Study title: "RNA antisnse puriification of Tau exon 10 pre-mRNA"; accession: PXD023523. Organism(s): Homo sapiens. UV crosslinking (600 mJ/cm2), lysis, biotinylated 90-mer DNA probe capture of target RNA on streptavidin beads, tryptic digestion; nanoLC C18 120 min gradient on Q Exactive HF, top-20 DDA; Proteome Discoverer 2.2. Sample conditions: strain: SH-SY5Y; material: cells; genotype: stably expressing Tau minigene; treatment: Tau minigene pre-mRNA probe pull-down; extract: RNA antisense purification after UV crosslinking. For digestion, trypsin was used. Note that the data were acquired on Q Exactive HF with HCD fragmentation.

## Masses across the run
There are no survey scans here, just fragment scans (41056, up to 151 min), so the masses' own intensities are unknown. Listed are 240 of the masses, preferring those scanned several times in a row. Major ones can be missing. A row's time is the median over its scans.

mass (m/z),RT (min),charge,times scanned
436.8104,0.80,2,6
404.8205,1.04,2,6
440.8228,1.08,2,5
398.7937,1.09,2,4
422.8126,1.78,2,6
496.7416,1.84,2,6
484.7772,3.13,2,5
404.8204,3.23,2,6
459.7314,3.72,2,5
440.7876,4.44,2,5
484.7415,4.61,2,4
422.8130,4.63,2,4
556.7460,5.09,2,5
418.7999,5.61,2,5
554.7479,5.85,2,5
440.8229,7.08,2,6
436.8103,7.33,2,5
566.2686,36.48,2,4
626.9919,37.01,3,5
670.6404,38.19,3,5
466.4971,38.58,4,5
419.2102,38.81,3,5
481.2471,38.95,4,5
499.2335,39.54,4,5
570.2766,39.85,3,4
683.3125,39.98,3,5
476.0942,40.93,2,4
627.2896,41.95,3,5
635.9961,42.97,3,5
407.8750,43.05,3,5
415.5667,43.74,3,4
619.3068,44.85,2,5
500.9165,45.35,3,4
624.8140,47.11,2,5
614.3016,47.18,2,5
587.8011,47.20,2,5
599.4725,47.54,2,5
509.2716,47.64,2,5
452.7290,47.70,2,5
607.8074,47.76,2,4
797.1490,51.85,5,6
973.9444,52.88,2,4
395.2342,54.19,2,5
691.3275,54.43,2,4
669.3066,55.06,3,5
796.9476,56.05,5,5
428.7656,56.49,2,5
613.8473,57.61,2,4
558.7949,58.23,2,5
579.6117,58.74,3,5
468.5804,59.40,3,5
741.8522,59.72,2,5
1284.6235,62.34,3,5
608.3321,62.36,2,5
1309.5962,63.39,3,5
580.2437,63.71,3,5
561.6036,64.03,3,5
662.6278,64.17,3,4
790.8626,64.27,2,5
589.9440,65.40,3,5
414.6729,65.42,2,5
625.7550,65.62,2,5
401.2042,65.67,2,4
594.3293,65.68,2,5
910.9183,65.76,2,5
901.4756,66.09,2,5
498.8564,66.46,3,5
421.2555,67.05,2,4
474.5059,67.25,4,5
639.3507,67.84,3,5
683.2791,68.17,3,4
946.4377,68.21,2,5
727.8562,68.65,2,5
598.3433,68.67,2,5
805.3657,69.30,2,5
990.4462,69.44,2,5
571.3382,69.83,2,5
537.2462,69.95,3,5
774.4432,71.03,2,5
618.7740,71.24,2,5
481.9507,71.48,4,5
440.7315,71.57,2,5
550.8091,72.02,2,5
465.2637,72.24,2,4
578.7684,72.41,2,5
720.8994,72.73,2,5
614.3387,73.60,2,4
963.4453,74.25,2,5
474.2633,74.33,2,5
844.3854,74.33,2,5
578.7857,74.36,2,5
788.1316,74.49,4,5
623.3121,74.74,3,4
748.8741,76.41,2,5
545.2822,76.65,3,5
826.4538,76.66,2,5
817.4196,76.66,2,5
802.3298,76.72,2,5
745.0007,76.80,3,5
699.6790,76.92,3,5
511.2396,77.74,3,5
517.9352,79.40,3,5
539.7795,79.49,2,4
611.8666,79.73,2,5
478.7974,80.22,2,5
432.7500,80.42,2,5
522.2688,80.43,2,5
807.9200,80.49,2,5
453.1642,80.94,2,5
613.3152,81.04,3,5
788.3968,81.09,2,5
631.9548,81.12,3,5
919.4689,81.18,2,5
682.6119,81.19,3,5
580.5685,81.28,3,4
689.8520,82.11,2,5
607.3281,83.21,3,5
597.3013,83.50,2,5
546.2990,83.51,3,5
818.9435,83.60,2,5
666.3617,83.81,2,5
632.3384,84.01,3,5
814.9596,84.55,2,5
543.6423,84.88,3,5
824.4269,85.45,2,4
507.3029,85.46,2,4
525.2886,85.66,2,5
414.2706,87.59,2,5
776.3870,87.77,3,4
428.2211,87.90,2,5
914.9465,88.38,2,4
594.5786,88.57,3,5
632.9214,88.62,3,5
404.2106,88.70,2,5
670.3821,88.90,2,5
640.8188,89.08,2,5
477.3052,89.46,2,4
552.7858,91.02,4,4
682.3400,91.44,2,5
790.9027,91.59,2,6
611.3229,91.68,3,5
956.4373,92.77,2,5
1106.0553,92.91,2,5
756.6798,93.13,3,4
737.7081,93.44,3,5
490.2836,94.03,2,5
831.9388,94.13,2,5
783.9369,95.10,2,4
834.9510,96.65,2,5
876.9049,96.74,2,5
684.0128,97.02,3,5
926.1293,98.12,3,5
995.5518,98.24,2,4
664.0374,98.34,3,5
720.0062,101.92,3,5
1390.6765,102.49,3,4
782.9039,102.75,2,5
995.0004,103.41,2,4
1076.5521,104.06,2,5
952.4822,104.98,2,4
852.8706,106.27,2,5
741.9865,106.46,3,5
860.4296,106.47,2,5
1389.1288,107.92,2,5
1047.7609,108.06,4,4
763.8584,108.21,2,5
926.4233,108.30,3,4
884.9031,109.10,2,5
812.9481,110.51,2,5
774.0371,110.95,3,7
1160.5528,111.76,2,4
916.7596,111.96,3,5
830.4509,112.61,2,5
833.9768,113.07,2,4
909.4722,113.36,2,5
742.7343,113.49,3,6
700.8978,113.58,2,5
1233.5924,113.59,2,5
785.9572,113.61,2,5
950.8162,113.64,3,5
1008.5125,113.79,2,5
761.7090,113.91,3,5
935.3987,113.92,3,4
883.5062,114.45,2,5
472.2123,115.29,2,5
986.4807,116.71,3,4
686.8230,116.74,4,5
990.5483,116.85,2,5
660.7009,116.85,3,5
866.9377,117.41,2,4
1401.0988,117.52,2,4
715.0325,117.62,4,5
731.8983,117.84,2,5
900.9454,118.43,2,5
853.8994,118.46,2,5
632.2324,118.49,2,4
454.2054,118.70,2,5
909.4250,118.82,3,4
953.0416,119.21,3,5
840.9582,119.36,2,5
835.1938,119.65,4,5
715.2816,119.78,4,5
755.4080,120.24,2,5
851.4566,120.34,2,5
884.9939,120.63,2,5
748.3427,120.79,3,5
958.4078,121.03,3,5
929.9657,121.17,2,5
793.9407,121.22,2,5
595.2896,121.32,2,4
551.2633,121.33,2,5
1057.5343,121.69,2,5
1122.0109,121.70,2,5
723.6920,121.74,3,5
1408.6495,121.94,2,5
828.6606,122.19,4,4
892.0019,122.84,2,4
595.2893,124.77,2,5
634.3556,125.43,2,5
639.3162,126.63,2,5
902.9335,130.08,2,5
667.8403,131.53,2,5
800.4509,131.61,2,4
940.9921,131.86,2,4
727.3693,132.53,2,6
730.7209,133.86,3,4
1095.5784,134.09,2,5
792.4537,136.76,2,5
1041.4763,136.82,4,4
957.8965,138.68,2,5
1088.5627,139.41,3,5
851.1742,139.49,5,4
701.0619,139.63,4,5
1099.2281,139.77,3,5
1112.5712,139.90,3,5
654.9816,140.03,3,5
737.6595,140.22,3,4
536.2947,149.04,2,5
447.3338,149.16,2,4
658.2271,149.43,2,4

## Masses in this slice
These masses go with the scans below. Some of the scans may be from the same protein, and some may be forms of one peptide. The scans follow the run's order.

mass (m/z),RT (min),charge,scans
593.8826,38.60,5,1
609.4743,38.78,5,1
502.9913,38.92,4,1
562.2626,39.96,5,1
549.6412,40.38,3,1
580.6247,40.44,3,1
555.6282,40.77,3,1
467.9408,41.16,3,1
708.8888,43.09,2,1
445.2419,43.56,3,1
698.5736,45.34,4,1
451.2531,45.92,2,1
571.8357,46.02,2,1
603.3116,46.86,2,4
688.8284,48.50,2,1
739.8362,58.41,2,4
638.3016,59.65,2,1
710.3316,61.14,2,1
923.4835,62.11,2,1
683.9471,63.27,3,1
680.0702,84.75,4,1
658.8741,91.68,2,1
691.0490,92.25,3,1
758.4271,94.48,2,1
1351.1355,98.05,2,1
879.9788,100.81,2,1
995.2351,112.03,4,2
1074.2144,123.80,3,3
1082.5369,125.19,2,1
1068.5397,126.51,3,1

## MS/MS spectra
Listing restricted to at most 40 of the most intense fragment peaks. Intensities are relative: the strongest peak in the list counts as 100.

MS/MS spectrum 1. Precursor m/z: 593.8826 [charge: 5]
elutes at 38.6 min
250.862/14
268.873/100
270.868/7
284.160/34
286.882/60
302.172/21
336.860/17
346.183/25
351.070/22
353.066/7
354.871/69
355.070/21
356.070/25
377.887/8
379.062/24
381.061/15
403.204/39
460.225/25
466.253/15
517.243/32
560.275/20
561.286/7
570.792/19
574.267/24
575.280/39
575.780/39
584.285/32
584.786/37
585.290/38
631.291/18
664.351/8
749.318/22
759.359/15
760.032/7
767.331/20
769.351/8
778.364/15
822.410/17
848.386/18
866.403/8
Assignments: 346.183 y4; 403.204 y5; 460.225 y6; 517.243 y7; 574.267 y8; 631.291 y9; 466.253 b4; 664.351 b6; 759.359 b24+++; 778.364 b25+++
Plausible peptides:
  RAHTPTPGIYM[+15.9949]GRPTHSGGGGGGGGGGGGGGGGR isolated at M+2 [0.65]
  RAHTPTP[+15.9949]GIYMGRPTHSGGGGGGGGGGGGGGGGR isolated at M+2 [0.20]
Source protein: Transformer-2 protein homolog alpha (TRA2A, Q13595)

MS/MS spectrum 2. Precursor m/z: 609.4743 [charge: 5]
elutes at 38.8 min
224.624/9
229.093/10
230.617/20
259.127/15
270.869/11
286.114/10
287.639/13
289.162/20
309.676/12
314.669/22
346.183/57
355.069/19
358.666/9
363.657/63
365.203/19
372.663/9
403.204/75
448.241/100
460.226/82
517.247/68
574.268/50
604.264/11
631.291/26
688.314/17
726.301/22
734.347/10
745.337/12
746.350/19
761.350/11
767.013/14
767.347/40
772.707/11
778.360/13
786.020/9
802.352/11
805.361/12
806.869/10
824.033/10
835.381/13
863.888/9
Assignments: 289.162 y3; 346.183 y4; 403.204 y5; 460.226 y6; 230.617 y6++; 517.247 y7; 259.127 y7++; 574.268 y8; 287.639 y8++; 631.291 y9; 688.314 y10; 745.337 y11; 802.352 y12; 767.347 y28+++; 365.203 b3; 372.663 b6++; 767.013 b23+++; 786.020 b24+++; 824.033 b26+++; 448.241 b4-H3PO4; 224.624 b4-H3PO4++; 726.301 b6-H2O; 363.657 b6-H2O++; 229.093 internal GGGG
Plausible peptides:
  RAHT[+79.9663]PTPGIYM[+15.9949]GRPTHSGGGGGGGGGGGGGGGGR [0.60]
  RAHT[+79.9663]PTP[+15.9949]GIYMGRPTHSGGGGGGGGGGGGGGGGR [0.20]
Source protein: Transformer-2 protein homolog alpha (TRA2A, Q13595), if the peptide is right

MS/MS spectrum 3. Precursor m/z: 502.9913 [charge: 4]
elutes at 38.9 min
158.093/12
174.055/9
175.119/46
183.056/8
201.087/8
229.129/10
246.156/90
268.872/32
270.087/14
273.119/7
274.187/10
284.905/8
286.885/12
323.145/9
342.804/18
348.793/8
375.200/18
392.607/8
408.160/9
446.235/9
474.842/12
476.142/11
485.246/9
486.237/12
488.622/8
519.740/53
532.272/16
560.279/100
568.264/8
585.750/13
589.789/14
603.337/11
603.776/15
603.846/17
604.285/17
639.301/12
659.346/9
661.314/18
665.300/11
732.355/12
Assignments: 175.119 y1; 274.187 y2; 532.272 y4; 661.314 y5; 732.355 y6; 486.237 y9++; 519.740 b12++; 568.264 b13++; 603.776 b14++; 639.301 b15++; 158.093 y1-NH3
Plausible peptides:
  TGSRPSSHGGGGPAAAEEEVR [0.90]
Source protein: Diacylglycerol O-acyltransferase 1 (DGAT1, O75907)

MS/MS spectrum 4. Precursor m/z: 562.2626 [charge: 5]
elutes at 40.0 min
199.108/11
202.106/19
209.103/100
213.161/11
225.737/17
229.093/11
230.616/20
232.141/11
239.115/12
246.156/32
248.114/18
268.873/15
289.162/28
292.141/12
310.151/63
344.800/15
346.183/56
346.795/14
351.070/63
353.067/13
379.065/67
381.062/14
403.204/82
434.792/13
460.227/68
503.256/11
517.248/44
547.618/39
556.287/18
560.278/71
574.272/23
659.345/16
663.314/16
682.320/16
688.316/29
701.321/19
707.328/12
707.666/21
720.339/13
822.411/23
Assignments: 232.141 y2; 289.162 y3; 346.183 y4; 403.204 y5; 202.106 y5++; 460.227 y6; 230.616 y6++; 517.248 y7; 574.272 y8; 688.316 y10; 209.103 b2; 310.151 b3; 707.328 b23+++; 292.141 b3-H2O; 199.108 internal TP; 229.093 internal GGGG; 239.115 internal HT; 707.666 b23+++ 13C
Plausible peptides:
  AHTPTPGIYM[+15.9949]GRPTHSGGGGGGGGGGGGGGGGR [0.90]
Source protein: Transformer-2 protein homolog alpha (TRA2A, Q13595)

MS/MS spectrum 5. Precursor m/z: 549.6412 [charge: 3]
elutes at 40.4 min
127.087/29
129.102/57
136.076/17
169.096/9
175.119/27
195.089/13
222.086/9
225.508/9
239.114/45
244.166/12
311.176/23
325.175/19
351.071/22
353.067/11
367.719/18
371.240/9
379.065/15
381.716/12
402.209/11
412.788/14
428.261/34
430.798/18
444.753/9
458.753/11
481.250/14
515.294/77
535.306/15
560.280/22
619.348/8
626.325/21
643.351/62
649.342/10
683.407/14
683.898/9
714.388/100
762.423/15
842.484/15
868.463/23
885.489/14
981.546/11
Assignments: 175.119 y1; 371.240 y3; 428.261 y4; 515.294 y5; 643.351 y6; 714.388 y7; 885.489 y8; 535.306 y10++; 239.114 b2; 481.250 b4; 649.342 b6; 325.175 b6++; 762.423 b7; 381.716 b7++; 626.325 y6-NH3; 868.463 y8-NH3; 981.546 y9-NH3; 458.753 b8-NH3++; 169.096 internal PA
Plausible peptides:
  THKNPALK[+43.0058]AQSGPVR [0.90]
Source protein: Adenylyl cyclase-associated protein 1 (CAP1, Q01518)

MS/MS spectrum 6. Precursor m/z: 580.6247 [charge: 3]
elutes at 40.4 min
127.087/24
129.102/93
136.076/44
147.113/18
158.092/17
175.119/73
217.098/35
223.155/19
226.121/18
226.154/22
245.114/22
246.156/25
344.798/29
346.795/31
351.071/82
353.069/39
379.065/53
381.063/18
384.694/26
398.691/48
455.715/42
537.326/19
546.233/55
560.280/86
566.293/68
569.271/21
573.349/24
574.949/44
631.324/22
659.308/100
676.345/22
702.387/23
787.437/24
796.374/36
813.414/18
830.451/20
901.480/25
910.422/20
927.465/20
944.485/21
Assignments: 175.119 y1; 573.349 y4; 702.387 y5; 830.451 y6; 944.485 y7; 546.233 b4; 659.308 b5; 796.374 b6; 398.691 b6++; 910.422 b7; 455.715 b7++; 158.092 y1-NH3; 813.414 y6-NH3; 927.465 y7-NH3; 631.324 a5; 574.949 precursor-NH3+++
Plausible peptides:
  RMEELHNQEVQK[+43.0058]R [0.85]
Source protein: Non-POU domain-containing octamer-binding protein (NONO, Q15233)

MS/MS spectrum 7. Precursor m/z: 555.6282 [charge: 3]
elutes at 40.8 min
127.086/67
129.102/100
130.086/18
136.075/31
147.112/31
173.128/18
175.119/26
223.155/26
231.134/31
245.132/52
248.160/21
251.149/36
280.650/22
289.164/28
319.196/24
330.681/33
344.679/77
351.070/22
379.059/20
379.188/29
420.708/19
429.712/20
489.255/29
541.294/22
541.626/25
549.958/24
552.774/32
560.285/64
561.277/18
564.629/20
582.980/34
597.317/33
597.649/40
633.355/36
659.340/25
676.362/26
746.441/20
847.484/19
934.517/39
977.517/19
Assignments: 147.112 y1; 248.160 y2; 319.196 y3; 676.362 y6; 977.517 y9; 251.149 b2; 489.255 b4; 245.132 b4++; 280.650 b5++; 344.679 b6++; 552.774 b10++; 129.102 y1-H2O; 130.086 y1-NH3; 231.134 y2-NH3; 659.340 y6-NH3; 379.188 b7-H2O++; 429.712 b8-H2O++; 223.155 a2
Plausible peptides:
  HLTHAQSTLDAK[+43.0058]ATK [0.35]
Source protein: 3-beta-hydroxysteroid-Delta(8),Delta(7)-isomerase (EBP, Q15125), if the peptide is right

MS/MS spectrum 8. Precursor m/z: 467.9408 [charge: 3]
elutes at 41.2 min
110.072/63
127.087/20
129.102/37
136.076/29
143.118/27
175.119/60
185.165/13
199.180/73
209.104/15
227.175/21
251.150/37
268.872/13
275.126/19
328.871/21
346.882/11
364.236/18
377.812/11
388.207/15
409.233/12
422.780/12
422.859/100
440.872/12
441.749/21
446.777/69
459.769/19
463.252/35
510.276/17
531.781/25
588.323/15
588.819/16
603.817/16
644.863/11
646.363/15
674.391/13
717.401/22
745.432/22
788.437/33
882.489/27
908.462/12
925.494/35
Assignments: 175.119 y1; 646.363 y5; 717.401 y6; 788.437 y7; 925.494 y8; 463.252 y8++; 531.781 y9++; 588.323 y10++; 644.863 y11++; 227.175 b2; 908.462 y8-NH3; 199.180 a2; 364.236 internal LLH; 388.207 internal LHH; 110.072 imm(H)
Plausible peptides:
  ILLHHAANSVK[+43.0058]R [0.70]
Source protein: Succinate-semialdehyde dehydrogenase, mitochondrial (ALDH5A1, P51649), if the peptide is right

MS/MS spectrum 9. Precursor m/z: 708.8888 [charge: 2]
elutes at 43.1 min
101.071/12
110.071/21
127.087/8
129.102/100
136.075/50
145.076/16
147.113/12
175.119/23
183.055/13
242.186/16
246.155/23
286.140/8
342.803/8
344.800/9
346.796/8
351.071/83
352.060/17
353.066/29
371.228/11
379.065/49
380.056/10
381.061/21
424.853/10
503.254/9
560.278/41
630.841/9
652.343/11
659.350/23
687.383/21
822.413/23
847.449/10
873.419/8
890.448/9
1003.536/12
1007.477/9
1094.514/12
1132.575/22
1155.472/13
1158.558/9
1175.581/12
Assignments: 147.113 y1; 890.448 y8; 1175.581 y11; 652.343 y12++; 242.186 b2; 371.228 b3; 129.102 y1-H2O; 873.419 y8-NH3; 1158.558 y11-NH3
Plausible peptides:
  IKEGVEEAAK[+43.0058]TAK [0.35]
Source protein: Mitochondrial import inner membrane translocase subunit TIM44 (TIMM44, O43615), if the peptide is right

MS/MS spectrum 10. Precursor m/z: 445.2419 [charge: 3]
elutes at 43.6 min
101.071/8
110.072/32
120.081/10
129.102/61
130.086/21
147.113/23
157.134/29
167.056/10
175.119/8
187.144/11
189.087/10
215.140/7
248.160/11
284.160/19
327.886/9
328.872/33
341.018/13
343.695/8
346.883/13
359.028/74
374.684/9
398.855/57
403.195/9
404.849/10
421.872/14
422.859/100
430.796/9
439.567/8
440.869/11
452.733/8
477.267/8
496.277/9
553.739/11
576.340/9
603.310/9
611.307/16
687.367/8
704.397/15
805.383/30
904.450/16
Assignments: 147.113 y1; 248.160 y2; 496.277 y4; 611.307 y5; 374.684 y6++; 805.383 y7; 403.195 y7++; 904.450 y8; 452.733 y8++; 603.310 y11++; 129.102 y1-H2O; 130.086 y1-NH3; 439.567 precursor-NH3+++; 110.072 imm(H); 120.081 imm(F)
Plausible peptides:
  KSTLVGHDTFTK [0.99]
Source protein: Streptavidin (P22629, Streptomyces avidinii), a common contaminant

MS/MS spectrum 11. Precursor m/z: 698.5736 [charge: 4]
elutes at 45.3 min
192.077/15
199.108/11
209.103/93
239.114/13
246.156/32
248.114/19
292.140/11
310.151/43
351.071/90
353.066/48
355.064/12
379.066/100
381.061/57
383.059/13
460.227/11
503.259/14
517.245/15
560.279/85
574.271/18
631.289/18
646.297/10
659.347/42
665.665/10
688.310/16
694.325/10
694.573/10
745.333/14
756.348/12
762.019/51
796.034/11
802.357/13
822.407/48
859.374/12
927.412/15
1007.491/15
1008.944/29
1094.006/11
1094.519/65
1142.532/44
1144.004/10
Compared with scan 4, the neutral mass is about 16.01 Da lighter. Shared peaks include that scan's b2, b3, y6, y7, y8 and y10.
Assignments: 460.227 y6; 517.245 y7; 574.271 y8; 631.289 y9; 688.310 y10; 745.333 y11; 802.357 y12; 859.374 y13; 927.412 y24++; 1008.944 y25++; 1094.006 y27++; 1142.532 y28++; 762.019 y28+++; 209.103 b2; 310.151 b3; 292.140 b3-H2O; 694.325 precursor-NH3++++; 694.573 precursor-NH3++++ 13C
Plausible peptides:
  AHTPTPGIYMGRPTHSGGGGGGGGGGGGGGGGR [0.90]
Source protein: Transformer-2 protein homolog alpha (TRA2A, Q13595)

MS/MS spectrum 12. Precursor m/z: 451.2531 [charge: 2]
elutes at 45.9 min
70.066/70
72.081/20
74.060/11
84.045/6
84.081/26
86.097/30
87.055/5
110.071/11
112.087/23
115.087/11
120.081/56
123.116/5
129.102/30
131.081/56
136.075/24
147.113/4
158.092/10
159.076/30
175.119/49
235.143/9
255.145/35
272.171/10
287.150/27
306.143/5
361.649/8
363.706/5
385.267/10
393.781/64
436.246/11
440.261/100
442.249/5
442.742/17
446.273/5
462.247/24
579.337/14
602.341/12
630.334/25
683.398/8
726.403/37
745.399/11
Assignments: 175.119 y1; 272.171 y2; 440.261 y4; 159.076 b2; 306.143 b3; 462.247 b4; 630.334 b6; 158.092 y1-NH3; 255.145 y2-NH3; 579.337 y5-NH3; 726.403 y6-NH3; 363.706 y6-NH3++; 131.081 a2; 602.341 a6; 442.249 precursor-H2O++; 442.742 precursor-NH3++; 70.066 imm(P); 112.087 imm(R-NH3); 120.081 imm(F)
Plausible peptides:
  SAFRPAPR [0.98]
Source protein: Pyrroline-5-carboxylate reductase 1, mitochondrial (PYCR1, P32322)

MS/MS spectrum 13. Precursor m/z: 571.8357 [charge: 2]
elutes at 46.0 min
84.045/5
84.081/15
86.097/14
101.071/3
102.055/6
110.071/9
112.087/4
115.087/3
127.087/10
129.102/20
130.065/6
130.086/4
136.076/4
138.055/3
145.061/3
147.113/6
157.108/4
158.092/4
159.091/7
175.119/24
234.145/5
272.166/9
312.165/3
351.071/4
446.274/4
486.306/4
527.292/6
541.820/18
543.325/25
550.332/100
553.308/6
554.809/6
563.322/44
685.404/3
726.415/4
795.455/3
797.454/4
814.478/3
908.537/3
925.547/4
Assignments: 175.119 y1; 726.415 b6; 797.454 b7; 157.108 y1-H2O; 158.092 y1-NH3; 563.322 precursor-NH3++; 84.045 imm(E-H2O); 86.097 imm(L/I); 102.055 imm(E); 112.087 imm(R-NH3)
Plausible peptides:
  RVEELVAK[+43.0058]R [0.40]
Source protein: Arginine and glutamate-rich protein 1 (ARGLU1, Q9NWB6), if the peptide is right

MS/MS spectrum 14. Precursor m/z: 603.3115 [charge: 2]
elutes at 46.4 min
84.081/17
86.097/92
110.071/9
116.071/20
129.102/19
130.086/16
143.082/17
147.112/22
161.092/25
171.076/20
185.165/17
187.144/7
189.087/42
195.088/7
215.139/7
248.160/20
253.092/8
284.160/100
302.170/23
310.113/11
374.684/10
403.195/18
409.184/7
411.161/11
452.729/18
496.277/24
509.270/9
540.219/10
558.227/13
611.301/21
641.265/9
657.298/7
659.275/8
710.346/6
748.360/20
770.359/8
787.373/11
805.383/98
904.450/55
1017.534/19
Relative to scan 10, the neutral mass is about 128.10 Da lighter. Shared peaks include that scan's y2, y4, y5, y6++, y7, y7++, y8 and y8++.
Assignments: 147.112 y1; 248.160 y2; 496.277 y4; 611.301 y5; 748.360 y6; 374.684 y6++; 805.383 y7; 403.195 y7++; 904.450 y8; 452.729 y8++; 1017.534 y9; 509.270 y9++; 189.087 b2; 302.170 b3; 710.346 b7; 129.102 y1-H2O; 130.086 y1-NH3; 787.373 y7-H2O; 171.076 b2-H2O; 284.160 b3-H2O; 161.092 a2; 187.144 internal TL-CO; 195.088 internal GH; 215.139 internal TL; 253.092 internal HD; 310.113 internal GHD; 409.184 internal VGHD; 411.161 internal GHDT; 84.081 imm(K-NH3); 86.097 imm(L/I); 110.071 imm(H)
Plausible peptides:
  STLVGHDTFTK [0.99]
Source protein: Streptavidin (P22629, Streptomyces avidinii), a common contaminant

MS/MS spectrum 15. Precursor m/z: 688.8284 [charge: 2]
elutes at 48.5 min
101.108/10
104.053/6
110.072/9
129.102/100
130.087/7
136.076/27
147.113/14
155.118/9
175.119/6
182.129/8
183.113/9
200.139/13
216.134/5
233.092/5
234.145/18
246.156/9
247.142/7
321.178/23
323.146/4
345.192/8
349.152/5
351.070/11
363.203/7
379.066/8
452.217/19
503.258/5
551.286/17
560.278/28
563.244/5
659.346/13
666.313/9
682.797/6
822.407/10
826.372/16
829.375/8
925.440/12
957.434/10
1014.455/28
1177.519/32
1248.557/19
Assignments: 147.113 y1; 234.145 y2; 321.178 y3; 452.217 y4; 551.286 y5; 666.313 y6; 829.375 y7; 957.434 y9; 1014.455 y10; 1177.519 y11; 1248.557 y12; 200.139 b2; 363.203 b3; 826.372 b8; 925.440 b9; 129.102 y1-H2O; 130.087 y1-NH3; 216.134 y2-H2O; 182.129 b2-H2O; 183.113 b2-NH3; 345.192 b3-H2O; 101.108 a1; 349.152 internal AYGG; 104.053 imm(M); 136.076 imm(Y)
Plausible peptides:
  KAYGGAYDVMSSK [0.99]
Source protein: Propionyl-CoA carboxylase beta chain, mitochondrial (PCCB, P05166)

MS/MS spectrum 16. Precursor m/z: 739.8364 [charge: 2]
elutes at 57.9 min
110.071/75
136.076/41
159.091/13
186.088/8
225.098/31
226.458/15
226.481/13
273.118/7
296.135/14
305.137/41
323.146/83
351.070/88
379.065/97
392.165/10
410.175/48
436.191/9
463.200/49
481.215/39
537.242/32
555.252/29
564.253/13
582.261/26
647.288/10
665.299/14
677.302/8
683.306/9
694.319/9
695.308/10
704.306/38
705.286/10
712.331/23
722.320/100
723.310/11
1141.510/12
Assignments: 647.288 y12++; 186.088 b2; 323.146 b3; 410.175 b4; 481.215 b5; 582.261 b6; 683.306 b7; 1141.510 b11; 305.137 b3-H2O; 392.165 b4-H2O; 463.200 b5-H2O; 564.253 b6-H2O; 665.299 b7-H2O; 225.098 internal HS; 273.118 internal SGQ; 296.135 internal AHS; 110.071 imm(H); 136.076 imm(Y); 159.091 imm(W)
Plausible peptides:
  NAHSATTWSGQYVG [0.99]
Source protein: Streptavidin (P22629, Streptomyces avidinii), a common contaminant

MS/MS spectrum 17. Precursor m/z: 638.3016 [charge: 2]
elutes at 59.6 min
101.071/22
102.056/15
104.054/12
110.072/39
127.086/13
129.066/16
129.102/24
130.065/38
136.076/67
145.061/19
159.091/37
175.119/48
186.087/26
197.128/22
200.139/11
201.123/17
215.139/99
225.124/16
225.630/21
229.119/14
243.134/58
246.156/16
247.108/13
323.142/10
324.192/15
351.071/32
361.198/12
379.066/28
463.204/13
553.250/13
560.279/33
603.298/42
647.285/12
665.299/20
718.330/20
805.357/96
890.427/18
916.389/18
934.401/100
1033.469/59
Assignments: none made
Plausible peptides: no confident match

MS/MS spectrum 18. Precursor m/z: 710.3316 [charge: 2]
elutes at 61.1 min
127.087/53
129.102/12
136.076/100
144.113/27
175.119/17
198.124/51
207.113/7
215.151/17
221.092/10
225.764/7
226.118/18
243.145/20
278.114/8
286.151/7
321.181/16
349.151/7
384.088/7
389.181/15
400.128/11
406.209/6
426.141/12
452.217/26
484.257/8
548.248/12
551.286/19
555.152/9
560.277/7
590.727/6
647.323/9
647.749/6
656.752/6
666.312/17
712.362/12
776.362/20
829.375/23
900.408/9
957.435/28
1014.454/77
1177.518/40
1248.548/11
Compared with scan 15, this peptide measures about 43.01 Da heavier. The peaks in common include that scan's y4, y5, y6, y7, y9, y10, y11 and y12. Shifted by that mass: that scan's b2 to 243.145, b3 to 406.209.
Assignments: 452.217 y4; 551.286 y5; 666.312 y6; 829.375 y7; 900.408 y8; 957.435 y9; 1014.454 y10; 1177.518 y11; 1248.548 y12; 243.145 b2; 406.209 b3; 129.102 y1-H2O; 226.118 b2-NH3; 389.181 b3-NH3; 144.113 a1; 215.151 a2; 221.092 internal YG; 278.114 internal YGG; 349.151 internal AYGG; 136.076 imm(Y)
Plausible peptides:
  K[+43.0058]AYGGAYDVMSSK [0.90]
Source protein: Propionyl-CoA carboxylase beta chain, mitochondrial (PCCB, P05166)

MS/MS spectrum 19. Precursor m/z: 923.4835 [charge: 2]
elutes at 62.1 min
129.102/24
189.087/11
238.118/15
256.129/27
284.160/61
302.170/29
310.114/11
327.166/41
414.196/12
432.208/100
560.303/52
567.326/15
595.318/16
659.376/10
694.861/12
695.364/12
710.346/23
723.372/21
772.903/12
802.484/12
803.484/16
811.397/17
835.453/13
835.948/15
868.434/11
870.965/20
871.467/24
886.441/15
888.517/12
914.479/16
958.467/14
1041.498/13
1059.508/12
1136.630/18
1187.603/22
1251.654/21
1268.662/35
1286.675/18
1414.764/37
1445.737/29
Relative to scan 14, this peptide measures about 640.34 Da heavier. Shared peaks include that scan's b2, b3 and b7. Shifted by that mass, divided by the ion's charge: scan 14's y2 to 888.517 (y9 here), y4 to 1136.630 (y11 here), y5 to 1251.654 (y12 here), y6++ to 694.861 (y13++ here), y7 to 1445.737 (y14 here).
Assignments: 432.208 y5; 560.303 y6; 659.376 y7; 888.517 y9; 1136.630 y11; 1251.654 y12; 694.861 y13++; 1445.737 y14; 723.372 y14++; 772.903 y15++; 189.087 b2; 302.170 b3; 595.318 b6; 710.346 b7; 811.397 b8; 958.467 b9; 1059.508 b10; 1187.603 b11; 1286.675 b12; 1414.764 b13; 835.453 b16++; 870.965 b17++; 414.196 y5-H2O; 284.160 b3-H2O; 1041.498 b10-H2O; 1268.662 b12-H2O; 567.326 a6; 914.479 precursor-H2O++; 238.118 internal PSA-H2O; 256.129 internal PSA; 310.114 internal GHD; 327.166 internal PSAA; 695.364 y13++ 13C; 835.948 b16++ 13C; 871.467 b17++ 13C
Plausible peptides:
  STLVGHDTFTKVKPSAAS [0.90]
Source protein: Streptavidin (P22629, Streptomyces avidinii), a common contaminant

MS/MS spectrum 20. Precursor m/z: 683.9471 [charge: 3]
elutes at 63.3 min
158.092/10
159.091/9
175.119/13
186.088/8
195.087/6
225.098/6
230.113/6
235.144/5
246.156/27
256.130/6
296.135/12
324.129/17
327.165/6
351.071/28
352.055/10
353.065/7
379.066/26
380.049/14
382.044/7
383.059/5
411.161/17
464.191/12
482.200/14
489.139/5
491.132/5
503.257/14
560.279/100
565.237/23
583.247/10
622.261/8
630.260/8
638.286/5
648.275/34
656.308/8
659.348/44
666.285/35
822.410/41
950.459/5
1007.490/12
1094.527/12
Assignments: none made
Plausible peptides: not identified

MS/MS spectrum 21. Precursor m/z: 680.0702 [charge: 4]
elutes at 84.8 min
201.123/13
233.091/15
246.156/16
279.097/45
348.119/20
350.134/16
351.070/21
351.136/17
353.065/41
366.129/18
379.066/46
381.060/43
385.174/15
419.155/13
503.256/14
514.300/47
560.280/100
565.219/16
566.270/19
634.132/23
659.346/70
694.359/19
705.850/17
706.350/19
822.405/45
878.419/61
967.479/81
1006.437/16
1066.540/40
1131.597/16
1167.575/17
Assignments: 566.270 y4; 694.359 y5; 967.479 y7; 1066.540 y8; 1167.575 y9; 705.850 y11++; 279.097 b2; 366.129 b3; 348.119 b3-H2O; 419.155 b4-H2O; 385.174 internal PATD; 706.350 y11++ 13C
Plausible peptides:
  YDSAPATDGSGTALGWTVAW[+15.9949]KNNYR [0.40]
Source protein: Streptavidin (P22629, Streptomyces avidinii), a common contaminant, if the peptide is right

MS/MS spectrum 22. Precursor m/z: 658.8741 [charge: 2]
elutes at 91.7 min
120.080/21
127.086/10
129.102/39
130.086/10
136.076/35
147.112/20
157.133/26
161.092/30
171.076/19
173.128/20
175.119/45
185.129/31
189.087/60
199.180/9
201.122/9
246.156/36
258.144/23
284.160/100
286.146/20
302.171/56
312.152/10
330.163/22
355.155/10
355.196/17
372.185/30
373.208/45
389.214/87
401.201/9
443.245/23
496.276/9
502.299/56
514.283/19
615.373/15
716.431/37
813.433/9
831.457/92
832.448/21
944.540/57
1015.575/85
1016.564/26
Assignments: 147.112 y1; 389.214 y3; 502.299 y4; 716.431 y6; 831.457 y7; 944.540 y8; 1015.575 y9; 189.087 b2; 302.171 b3; 373.208 b4; 129.102 y1-H2O; 130.086 y1-NH3; 258.144 y2-NH3; 372.185 y3-NH3; 171.076 b2-H2O; 284.160 b3-H2O; 355.196 b4-H2O; 161.092 a2; 157.133 internal IA-CO; 173.128 internal SI-CO; 185.129 internal IA; 201.122 internal SI; 330.163 internal IDT; 401.201 internal AIDT
Plausible peptides:
  TSIAIDTIINQK [0.99]
Source protein: ATP synthase F(1) complex subunit alpha, mitochondrial (ATP5F1A, P25705)

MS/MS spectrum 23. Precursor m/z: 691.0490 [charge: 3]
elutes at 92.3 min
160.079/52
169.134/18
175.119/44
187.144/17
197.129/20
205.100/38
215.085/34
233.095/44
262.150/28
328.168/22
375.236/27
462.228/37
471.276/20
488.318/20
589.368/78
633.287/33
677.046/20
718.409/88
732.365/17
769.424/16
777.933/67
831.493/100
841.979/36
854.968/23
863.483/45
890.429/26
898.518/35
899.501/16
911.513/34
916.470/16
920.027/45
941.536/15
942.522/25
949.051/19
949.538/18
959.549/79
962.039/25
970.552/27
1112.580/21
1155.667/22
Assignments: 175.119 y1; 375.236 y3; 488.318 y4; 589.368 y5; 718.409 y6; 831.493 y7; 959.549 y8; 1155.667 y10; 777.933 y13++; 863.483 y14++; 920.027 y15++; 970.552 y16++; 233.095 b2; 916.470 b7; 1112.580 b9; 941.536 y8-H2O; 942.522 y8-NH3; 471.276 y8-H2O++; 854.968 y14-NH3++; 911.513 y15-NH3++; 962.039 y16-NH3++; 215.085 b2-H2O; 328.168 b3-H2O; 205.100 a2; 169.134 internal PV-CO; 197.129 internal PV
Plausible peptides:
  MTLK[+43.0058]NREPVQLETLSIR [0.90]
Source protein: Small nuclear ribonucleoprotein Sm D1 (SNRPD1, P62314)

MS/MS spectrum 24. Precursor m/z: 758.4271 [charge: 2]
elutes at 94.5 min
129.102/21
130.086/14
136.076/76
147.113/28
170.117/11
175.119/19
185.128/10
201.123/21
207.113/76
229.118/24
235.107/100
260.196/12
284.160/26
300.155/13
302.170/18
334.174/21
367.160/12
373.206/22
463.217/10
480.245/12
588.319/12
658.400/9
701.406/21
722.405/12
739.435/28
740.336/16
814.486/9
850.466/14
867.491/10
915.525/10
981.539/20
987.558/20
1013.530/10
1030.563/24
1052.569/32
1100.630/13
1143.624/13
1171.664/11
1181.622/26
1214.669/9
Compared with scan 22, this peptide measures about 199.11 Da heavier. Shared peaks include scan 22's b3 and b4. Shifted by that mass: scan 22's y3 to 588.319 (y4 here), y4 to 701.406 (y5 here), y6 to 915.525 (y7 here), y7 to 1030.563 (y8 here), y9 to 1214.669 (y10 here).
Assignments: 175.119 y1; 588.319 y4; 701.406 y5; 814.486 y6; 915.525 y7; 1030.563 y8; 1214.669 y10; 302.170 b3; 373.206 b4; 1013.530 y8-NH3; 284.160 b3-H2O; 300.155 internal AID
Plausible peptides:
  TSIAIDTIINQK[+43.0058]R [0.90]
Source protein: ATP synthase F(1) complex subunit alpha, mitochondrial (ATP5F1A, P25705)

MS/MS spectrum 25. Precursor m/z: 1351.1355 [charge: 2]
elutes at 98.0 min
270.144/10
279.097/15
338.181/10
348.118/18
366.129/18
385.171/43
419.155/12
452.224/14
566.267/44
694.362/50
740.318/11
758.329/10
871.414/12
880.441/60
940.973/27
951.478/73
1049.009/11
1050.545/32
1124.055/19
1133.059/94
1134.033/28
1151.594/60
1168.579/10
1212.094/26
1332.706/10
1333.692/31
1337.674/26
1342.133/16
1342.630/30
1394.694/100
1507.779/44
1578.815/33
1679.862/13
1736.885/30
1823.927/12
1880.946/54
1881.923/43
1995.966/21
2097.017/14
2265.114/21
Assignments: 338.181 y2; 452.224 y3; 566.267 y4; 694.362 y5; 880.441 y6; 951.478 y7; 1050.545 y8; 1151.594 y9; 1337.674 y10; 1394.694 y11; 1507.779 y12; 1578.815 y13; 1679.862 y14; 1736.885 y15; 1823.927 y16; 1880.946 y17; 940.973 y17++; 1995.966 y18; 2097.017 y19; 1049.009 y19++; 2265.114 y21; 1133.059 y21++; 1168.579 y22++; 1212.094 y23++; 279.097 b2; 366.129 b3; 1124.055 y21-H2O++; 348.118 b3-H2O; 419.155 b4-H2O; 1342.133 precursor-H2O++; 1342.630 precursor-NH3++; 270.144 internal PAT; 385.171 internal PATD
Plausible peptides:
  YDSAPATDGSGTALGWTVAWKNNYR [0.99]
Source protein: Streptavidin (P22629, Streptomyces avidinii), a common contaminant

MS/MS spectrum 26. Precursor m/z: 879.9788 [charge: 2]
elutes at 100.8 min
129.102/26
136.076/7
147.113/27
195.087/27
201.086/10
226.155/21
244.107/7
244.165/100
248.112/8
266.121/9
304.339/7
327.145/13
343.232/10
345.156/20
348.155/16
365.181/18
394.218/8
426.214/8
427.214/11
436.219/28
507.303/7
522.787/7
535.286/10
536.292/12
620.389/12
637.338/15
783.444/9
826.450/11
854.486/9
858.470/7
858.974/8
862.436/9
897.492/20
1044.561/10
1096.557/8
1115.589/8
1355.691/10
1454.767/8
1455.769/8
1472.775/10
Assignments: none made
Plausible peptides: no peptide assigned

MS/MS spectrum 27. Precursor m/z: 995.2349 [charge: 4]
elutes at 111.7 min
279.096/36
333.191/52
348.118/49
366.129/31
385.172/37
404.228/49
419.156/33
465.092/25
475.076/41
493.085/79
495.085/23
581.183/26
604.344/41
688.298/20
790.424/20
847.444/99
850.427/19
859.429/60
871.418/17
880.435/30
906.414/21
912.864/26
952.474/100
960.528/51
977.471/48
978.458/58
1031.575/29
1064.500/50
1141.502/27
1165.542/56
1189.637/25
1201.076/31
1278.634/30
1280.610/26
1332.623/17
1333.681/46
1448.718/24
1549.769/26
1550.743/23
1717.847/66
Assignments: 333.191 y2; 404.228 y3; 977.471 y9; 1064.500 y10; 1165.542 y11; 1278.634 y12; 1141.502 b11; 1201.076 b23++; 952.474 y17-NH3++; 1448.718 b27-H2O++
Plausible peptides:
  NAHSATTWSGQYVGGAEARINTQWLLTSGTTEANAWK [0.60]
Source protein: Streptavidin (P22629, Streptomyces avidinii), a common contaminant, if the peptide is right

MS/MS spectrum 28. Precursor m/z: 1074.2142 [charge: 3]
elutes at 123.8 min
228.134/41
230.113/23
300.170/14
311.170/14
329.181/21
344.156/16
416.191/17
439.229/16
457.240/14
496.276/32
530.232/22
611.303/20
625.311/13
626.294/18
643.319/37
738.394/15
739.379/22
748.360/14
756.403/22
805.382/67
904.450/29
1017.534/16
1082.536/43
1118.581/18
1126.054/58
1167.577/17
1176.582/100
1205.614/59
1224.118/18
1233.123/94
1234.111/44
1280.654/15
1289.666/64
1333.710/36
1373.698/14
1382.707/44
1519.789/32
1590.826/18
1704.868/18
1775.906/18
Against scan 10, the neutral mass is about 1886.92 Da heavier. The peaks in common include scan 10's y4, y5, y7 and y8.
Assignments: 496.276 y4; 611.303 y5; 748.360 y6; 805.382 y7; 904.450 y8; 1017.534 y9; 1118.581 y10; 1205.614 y11; 1333.710 y12; 1519.789 y13; 1590.826 y14; 1704.868 y15; 1775.906 y16; 1082.536 y20++; 1126.054 y21++; 1176.582 y22++; 1233.123 y23++; 1289.666 y24++; 1382.707 y25++; 228.134 b2; 329.181 b3; 457.240 b4; 643.319 b5; 756.403 b6; 1167.577 y22-H2O++; 1224.118 y23-H2O++; 1280.654 y24-H2O++; 1373.698 y25-H2O++; 311.170 b3-H2O; 439.229 b4-H2O; 625.311 b5-H2O; 626.294 b5-NH3; 738.394 b6-H2O; 739.379 b6-NH3; 230.113 internal TQ; 300.170 internal WL; 344.156 internal NTQ; 416.191 internal TQW; 530.232 internal NTQW
Plausible peptides:
  INTQWLLTSGTTEANAWKSTLVGHDTFTK [0.99]
Source protein: Streptavidin (P22629, Streptomyces avidinii), a common contaminant

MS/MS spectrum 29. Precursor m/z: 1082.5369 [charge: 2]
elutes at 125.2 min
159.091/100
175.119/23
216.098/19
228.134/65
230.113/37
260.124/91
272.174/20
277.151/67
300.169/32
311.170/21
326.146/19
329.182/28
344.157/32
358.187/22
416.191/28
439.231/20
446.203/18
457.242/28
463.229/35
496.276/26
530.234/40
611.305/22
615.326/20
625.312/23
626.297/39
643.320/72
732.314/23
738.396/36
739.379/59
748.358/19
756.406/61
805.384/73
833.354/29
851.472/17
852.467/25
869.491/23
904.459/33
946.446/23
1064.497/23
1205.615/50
Relative to scan 10, the neutral mass is about 830.36 Da heavier. Recurring here: that scan's y4, y5, y7 and y8.
Assignments: 496.276 y4; 611.305 y5; 748.358 y6; 805.384 y7; 904.459 y8; 1205.615 y11; 260.124 b3; 159.091 imm(W)
Plausible peptides:
  GTTEANAWKSTLVGHDTFTK [0.90]
Source protein: Streptavidin (P22629, Streptomyces avidinii), a common contaminant

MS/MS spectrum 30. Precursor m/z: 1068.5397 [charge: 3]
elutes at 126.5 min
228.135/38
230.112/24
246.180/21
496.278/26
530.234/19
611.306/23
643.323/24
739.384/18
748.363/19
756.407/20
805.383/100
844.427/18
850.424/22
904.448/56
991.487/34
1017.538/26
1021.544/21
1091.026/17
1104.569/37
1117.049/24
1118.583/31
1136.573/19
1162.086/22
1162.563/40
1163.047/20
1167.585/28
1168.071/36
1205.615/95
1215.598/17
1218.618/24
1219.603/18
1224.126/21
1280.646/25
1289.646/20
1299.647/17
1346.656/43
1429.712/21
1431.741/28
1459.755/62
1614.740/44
Assignments: 496.278 y4; 611.306 y5; 748.363 y6; 805.383 y7; 904.448 y8; 1017.538 y9; 1118.583 y10; 1205.615 y11; 844.427 y15++; 1168.071 y22++; 228.135 b2; 643.323 b5; 756.407 b6; 1215.598 y23-H2O++; 1429.712 y26-NH3++; 739.384 b6-NH3; 1299.647 b12-NH3; 991.487 b18-NH3++; 230.112 internal TQ; 530.234 internal NTQW
Plausible peptides:
  INTQWLLTSGTTEAN[-17.0265]AWKSTLVGHDTFTK [0.40]
Source protein: Streptavidin (P22629, Streptomyces avidinii), a common contaminant, if the peptide is right

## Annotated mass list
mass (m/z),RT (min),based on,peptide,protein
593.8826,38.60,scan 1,RAHTPTPGIYM[+15.9949]GRPTHSGGGGGGGGGGGGGGGGR isolated at M+2 (site uncertain),TRA2A
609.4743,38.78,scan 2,RAHT[+79.9663]PTPGIYM[+15.9949]GRPTHSGGGGGGGGGGGGGGGGR (uncertain),"TRA2A, if the peptide is right"
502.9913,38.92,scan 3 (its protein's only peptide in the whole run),TGSRPSSHGGGGPAAAEEEVR,DGAT1 (rests on one peptide)
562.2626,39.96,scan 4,AHTPTPGIYM[+15.9949]GRPTHSGGGGGGGGGGGGGGGGR,TRA2A
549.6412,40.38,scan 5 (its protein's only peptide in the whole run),THKNPALK[+43.0058]AQSGPVR,CAP1 (rests on one peptide)
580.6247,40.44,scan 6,RMEELHNQEVQK[+43.0058]R,NONO
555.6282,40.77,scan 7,HLTHAQSTLDAK[+43.0058]ATK (only a guess),"EBP, if the peptide is right"
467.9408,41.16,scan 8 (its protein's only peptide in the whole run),ILLHHAANSVK[+43.0058]R (uncertain),"ALDH5A1, if the peptide is right (rests on one peptide)"
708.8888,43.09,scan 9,IKEGVEEAAK[+43.0058]TAK (only a guess),"TIMM44, if the peptide is right"
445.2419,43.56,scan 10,KSTLVGHDTFTK,"Streptavidin (P22629) of Streptomyces avidinii, a contaminant"
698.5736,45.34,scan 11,AHTPTPGIYMGRPTHSGGGGGGGGGGGGGGGGR,TRA2A
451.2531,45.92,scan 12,SAFRPAPR,PYCR1
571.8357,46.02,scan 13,RVEELVAK[+43.0058]R (only a guess),"ARGLU1, if the peptide is right"
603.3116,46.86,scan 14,STLVGHDTFTK,"Streptavidin (P22629) of Streptomyces avidinii, a contaminant"
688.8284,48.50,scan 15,KAYGGAYDVMSSK,PCCB
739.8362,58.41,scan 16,NAHSATTWSGQYVG,"Streptavidin (P22629) of Streptomyces avidinii, a contaminant"
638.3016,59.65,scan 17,unknown,-
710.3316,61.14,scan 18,K[+43.0058]AYGGAYDVMSSK,PCCB
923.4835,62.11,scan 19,STLVGHDTFTKVKPSAAS,"Streptavidin (P22629) of Streptomyces avidinii, a contaminant"
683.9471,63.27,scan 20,unknown,-
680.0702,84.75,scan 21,YDSAPATDGSGTALGWTVAW[+15.9949]KNNYR (only a guess),"Streptavidin (P22629) of Streptomyces avidinii, a contaminant, if the peptide is right"
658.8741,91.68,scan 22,TSIAIDTIINQK,ATP5F1A
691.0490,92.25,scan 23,MTLK[+43.0058]NREPVQLETLSIR,SNRPD1
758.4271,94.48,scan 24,TSIAIDTIINQK[+43.0058]R,ATP5F1A
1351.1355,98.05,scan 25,YDSAPATDGSGTALGWTVAWKNNYR,"Streptavidin (P22629) of Streptomyces avidinii, a contaminant"
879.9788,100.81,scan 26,unknown,-
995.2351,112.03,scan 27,NAHSATTWSGQYVGGAEARINTQWLLTSGTTEANAWK (uncertain),"Streptavidin (P22629) of Streptomyces avidinii, a contaminant, if the peptide is right"
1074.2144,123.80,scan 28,INTQWLLTSGTTEANAWKSTLVGHDTFTK,"Streptavidin (P22629) of Streptomyces avidinii, a contaminant"
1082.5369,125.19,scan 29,GTTEANAWKSTLVGHDTFTK,"Streptavidin (P22629) of Streptomyces avidinii, a contaminant"
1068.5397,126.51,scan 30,INTQWLLTSGTTEAN[-17.0265]AWKSTLVGHDTFTK (only a guess),"Streptavidin (P22629) of Streptomyces avidinii, a contaminant, if the peptide is right"

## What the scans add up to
- Scans 1, 4 and 11: 2 peptides of Transformer-2 protein homolog alpha (TRA2A, Q13595). These scans cover residues 199-232 of its 282 residues. Scan 2 may belong here too.
- Scans 10, 14, 16, 19, 25, 28 and 29: 7 peptides of Streptavidin (P22629, Streptomyces avidinii), a common contaminant. These scans cover residues 84-122 and 128-163 of its 183 residues. Scans 21, 27 and 30 may belong here too.
- Scans 22 and 24: 2 peptides of ATP synthase F(1) complex subunit alpha, mitochondrial (ATP5F1A, P25705). These scans cover residues 219-231 of its 553 residues.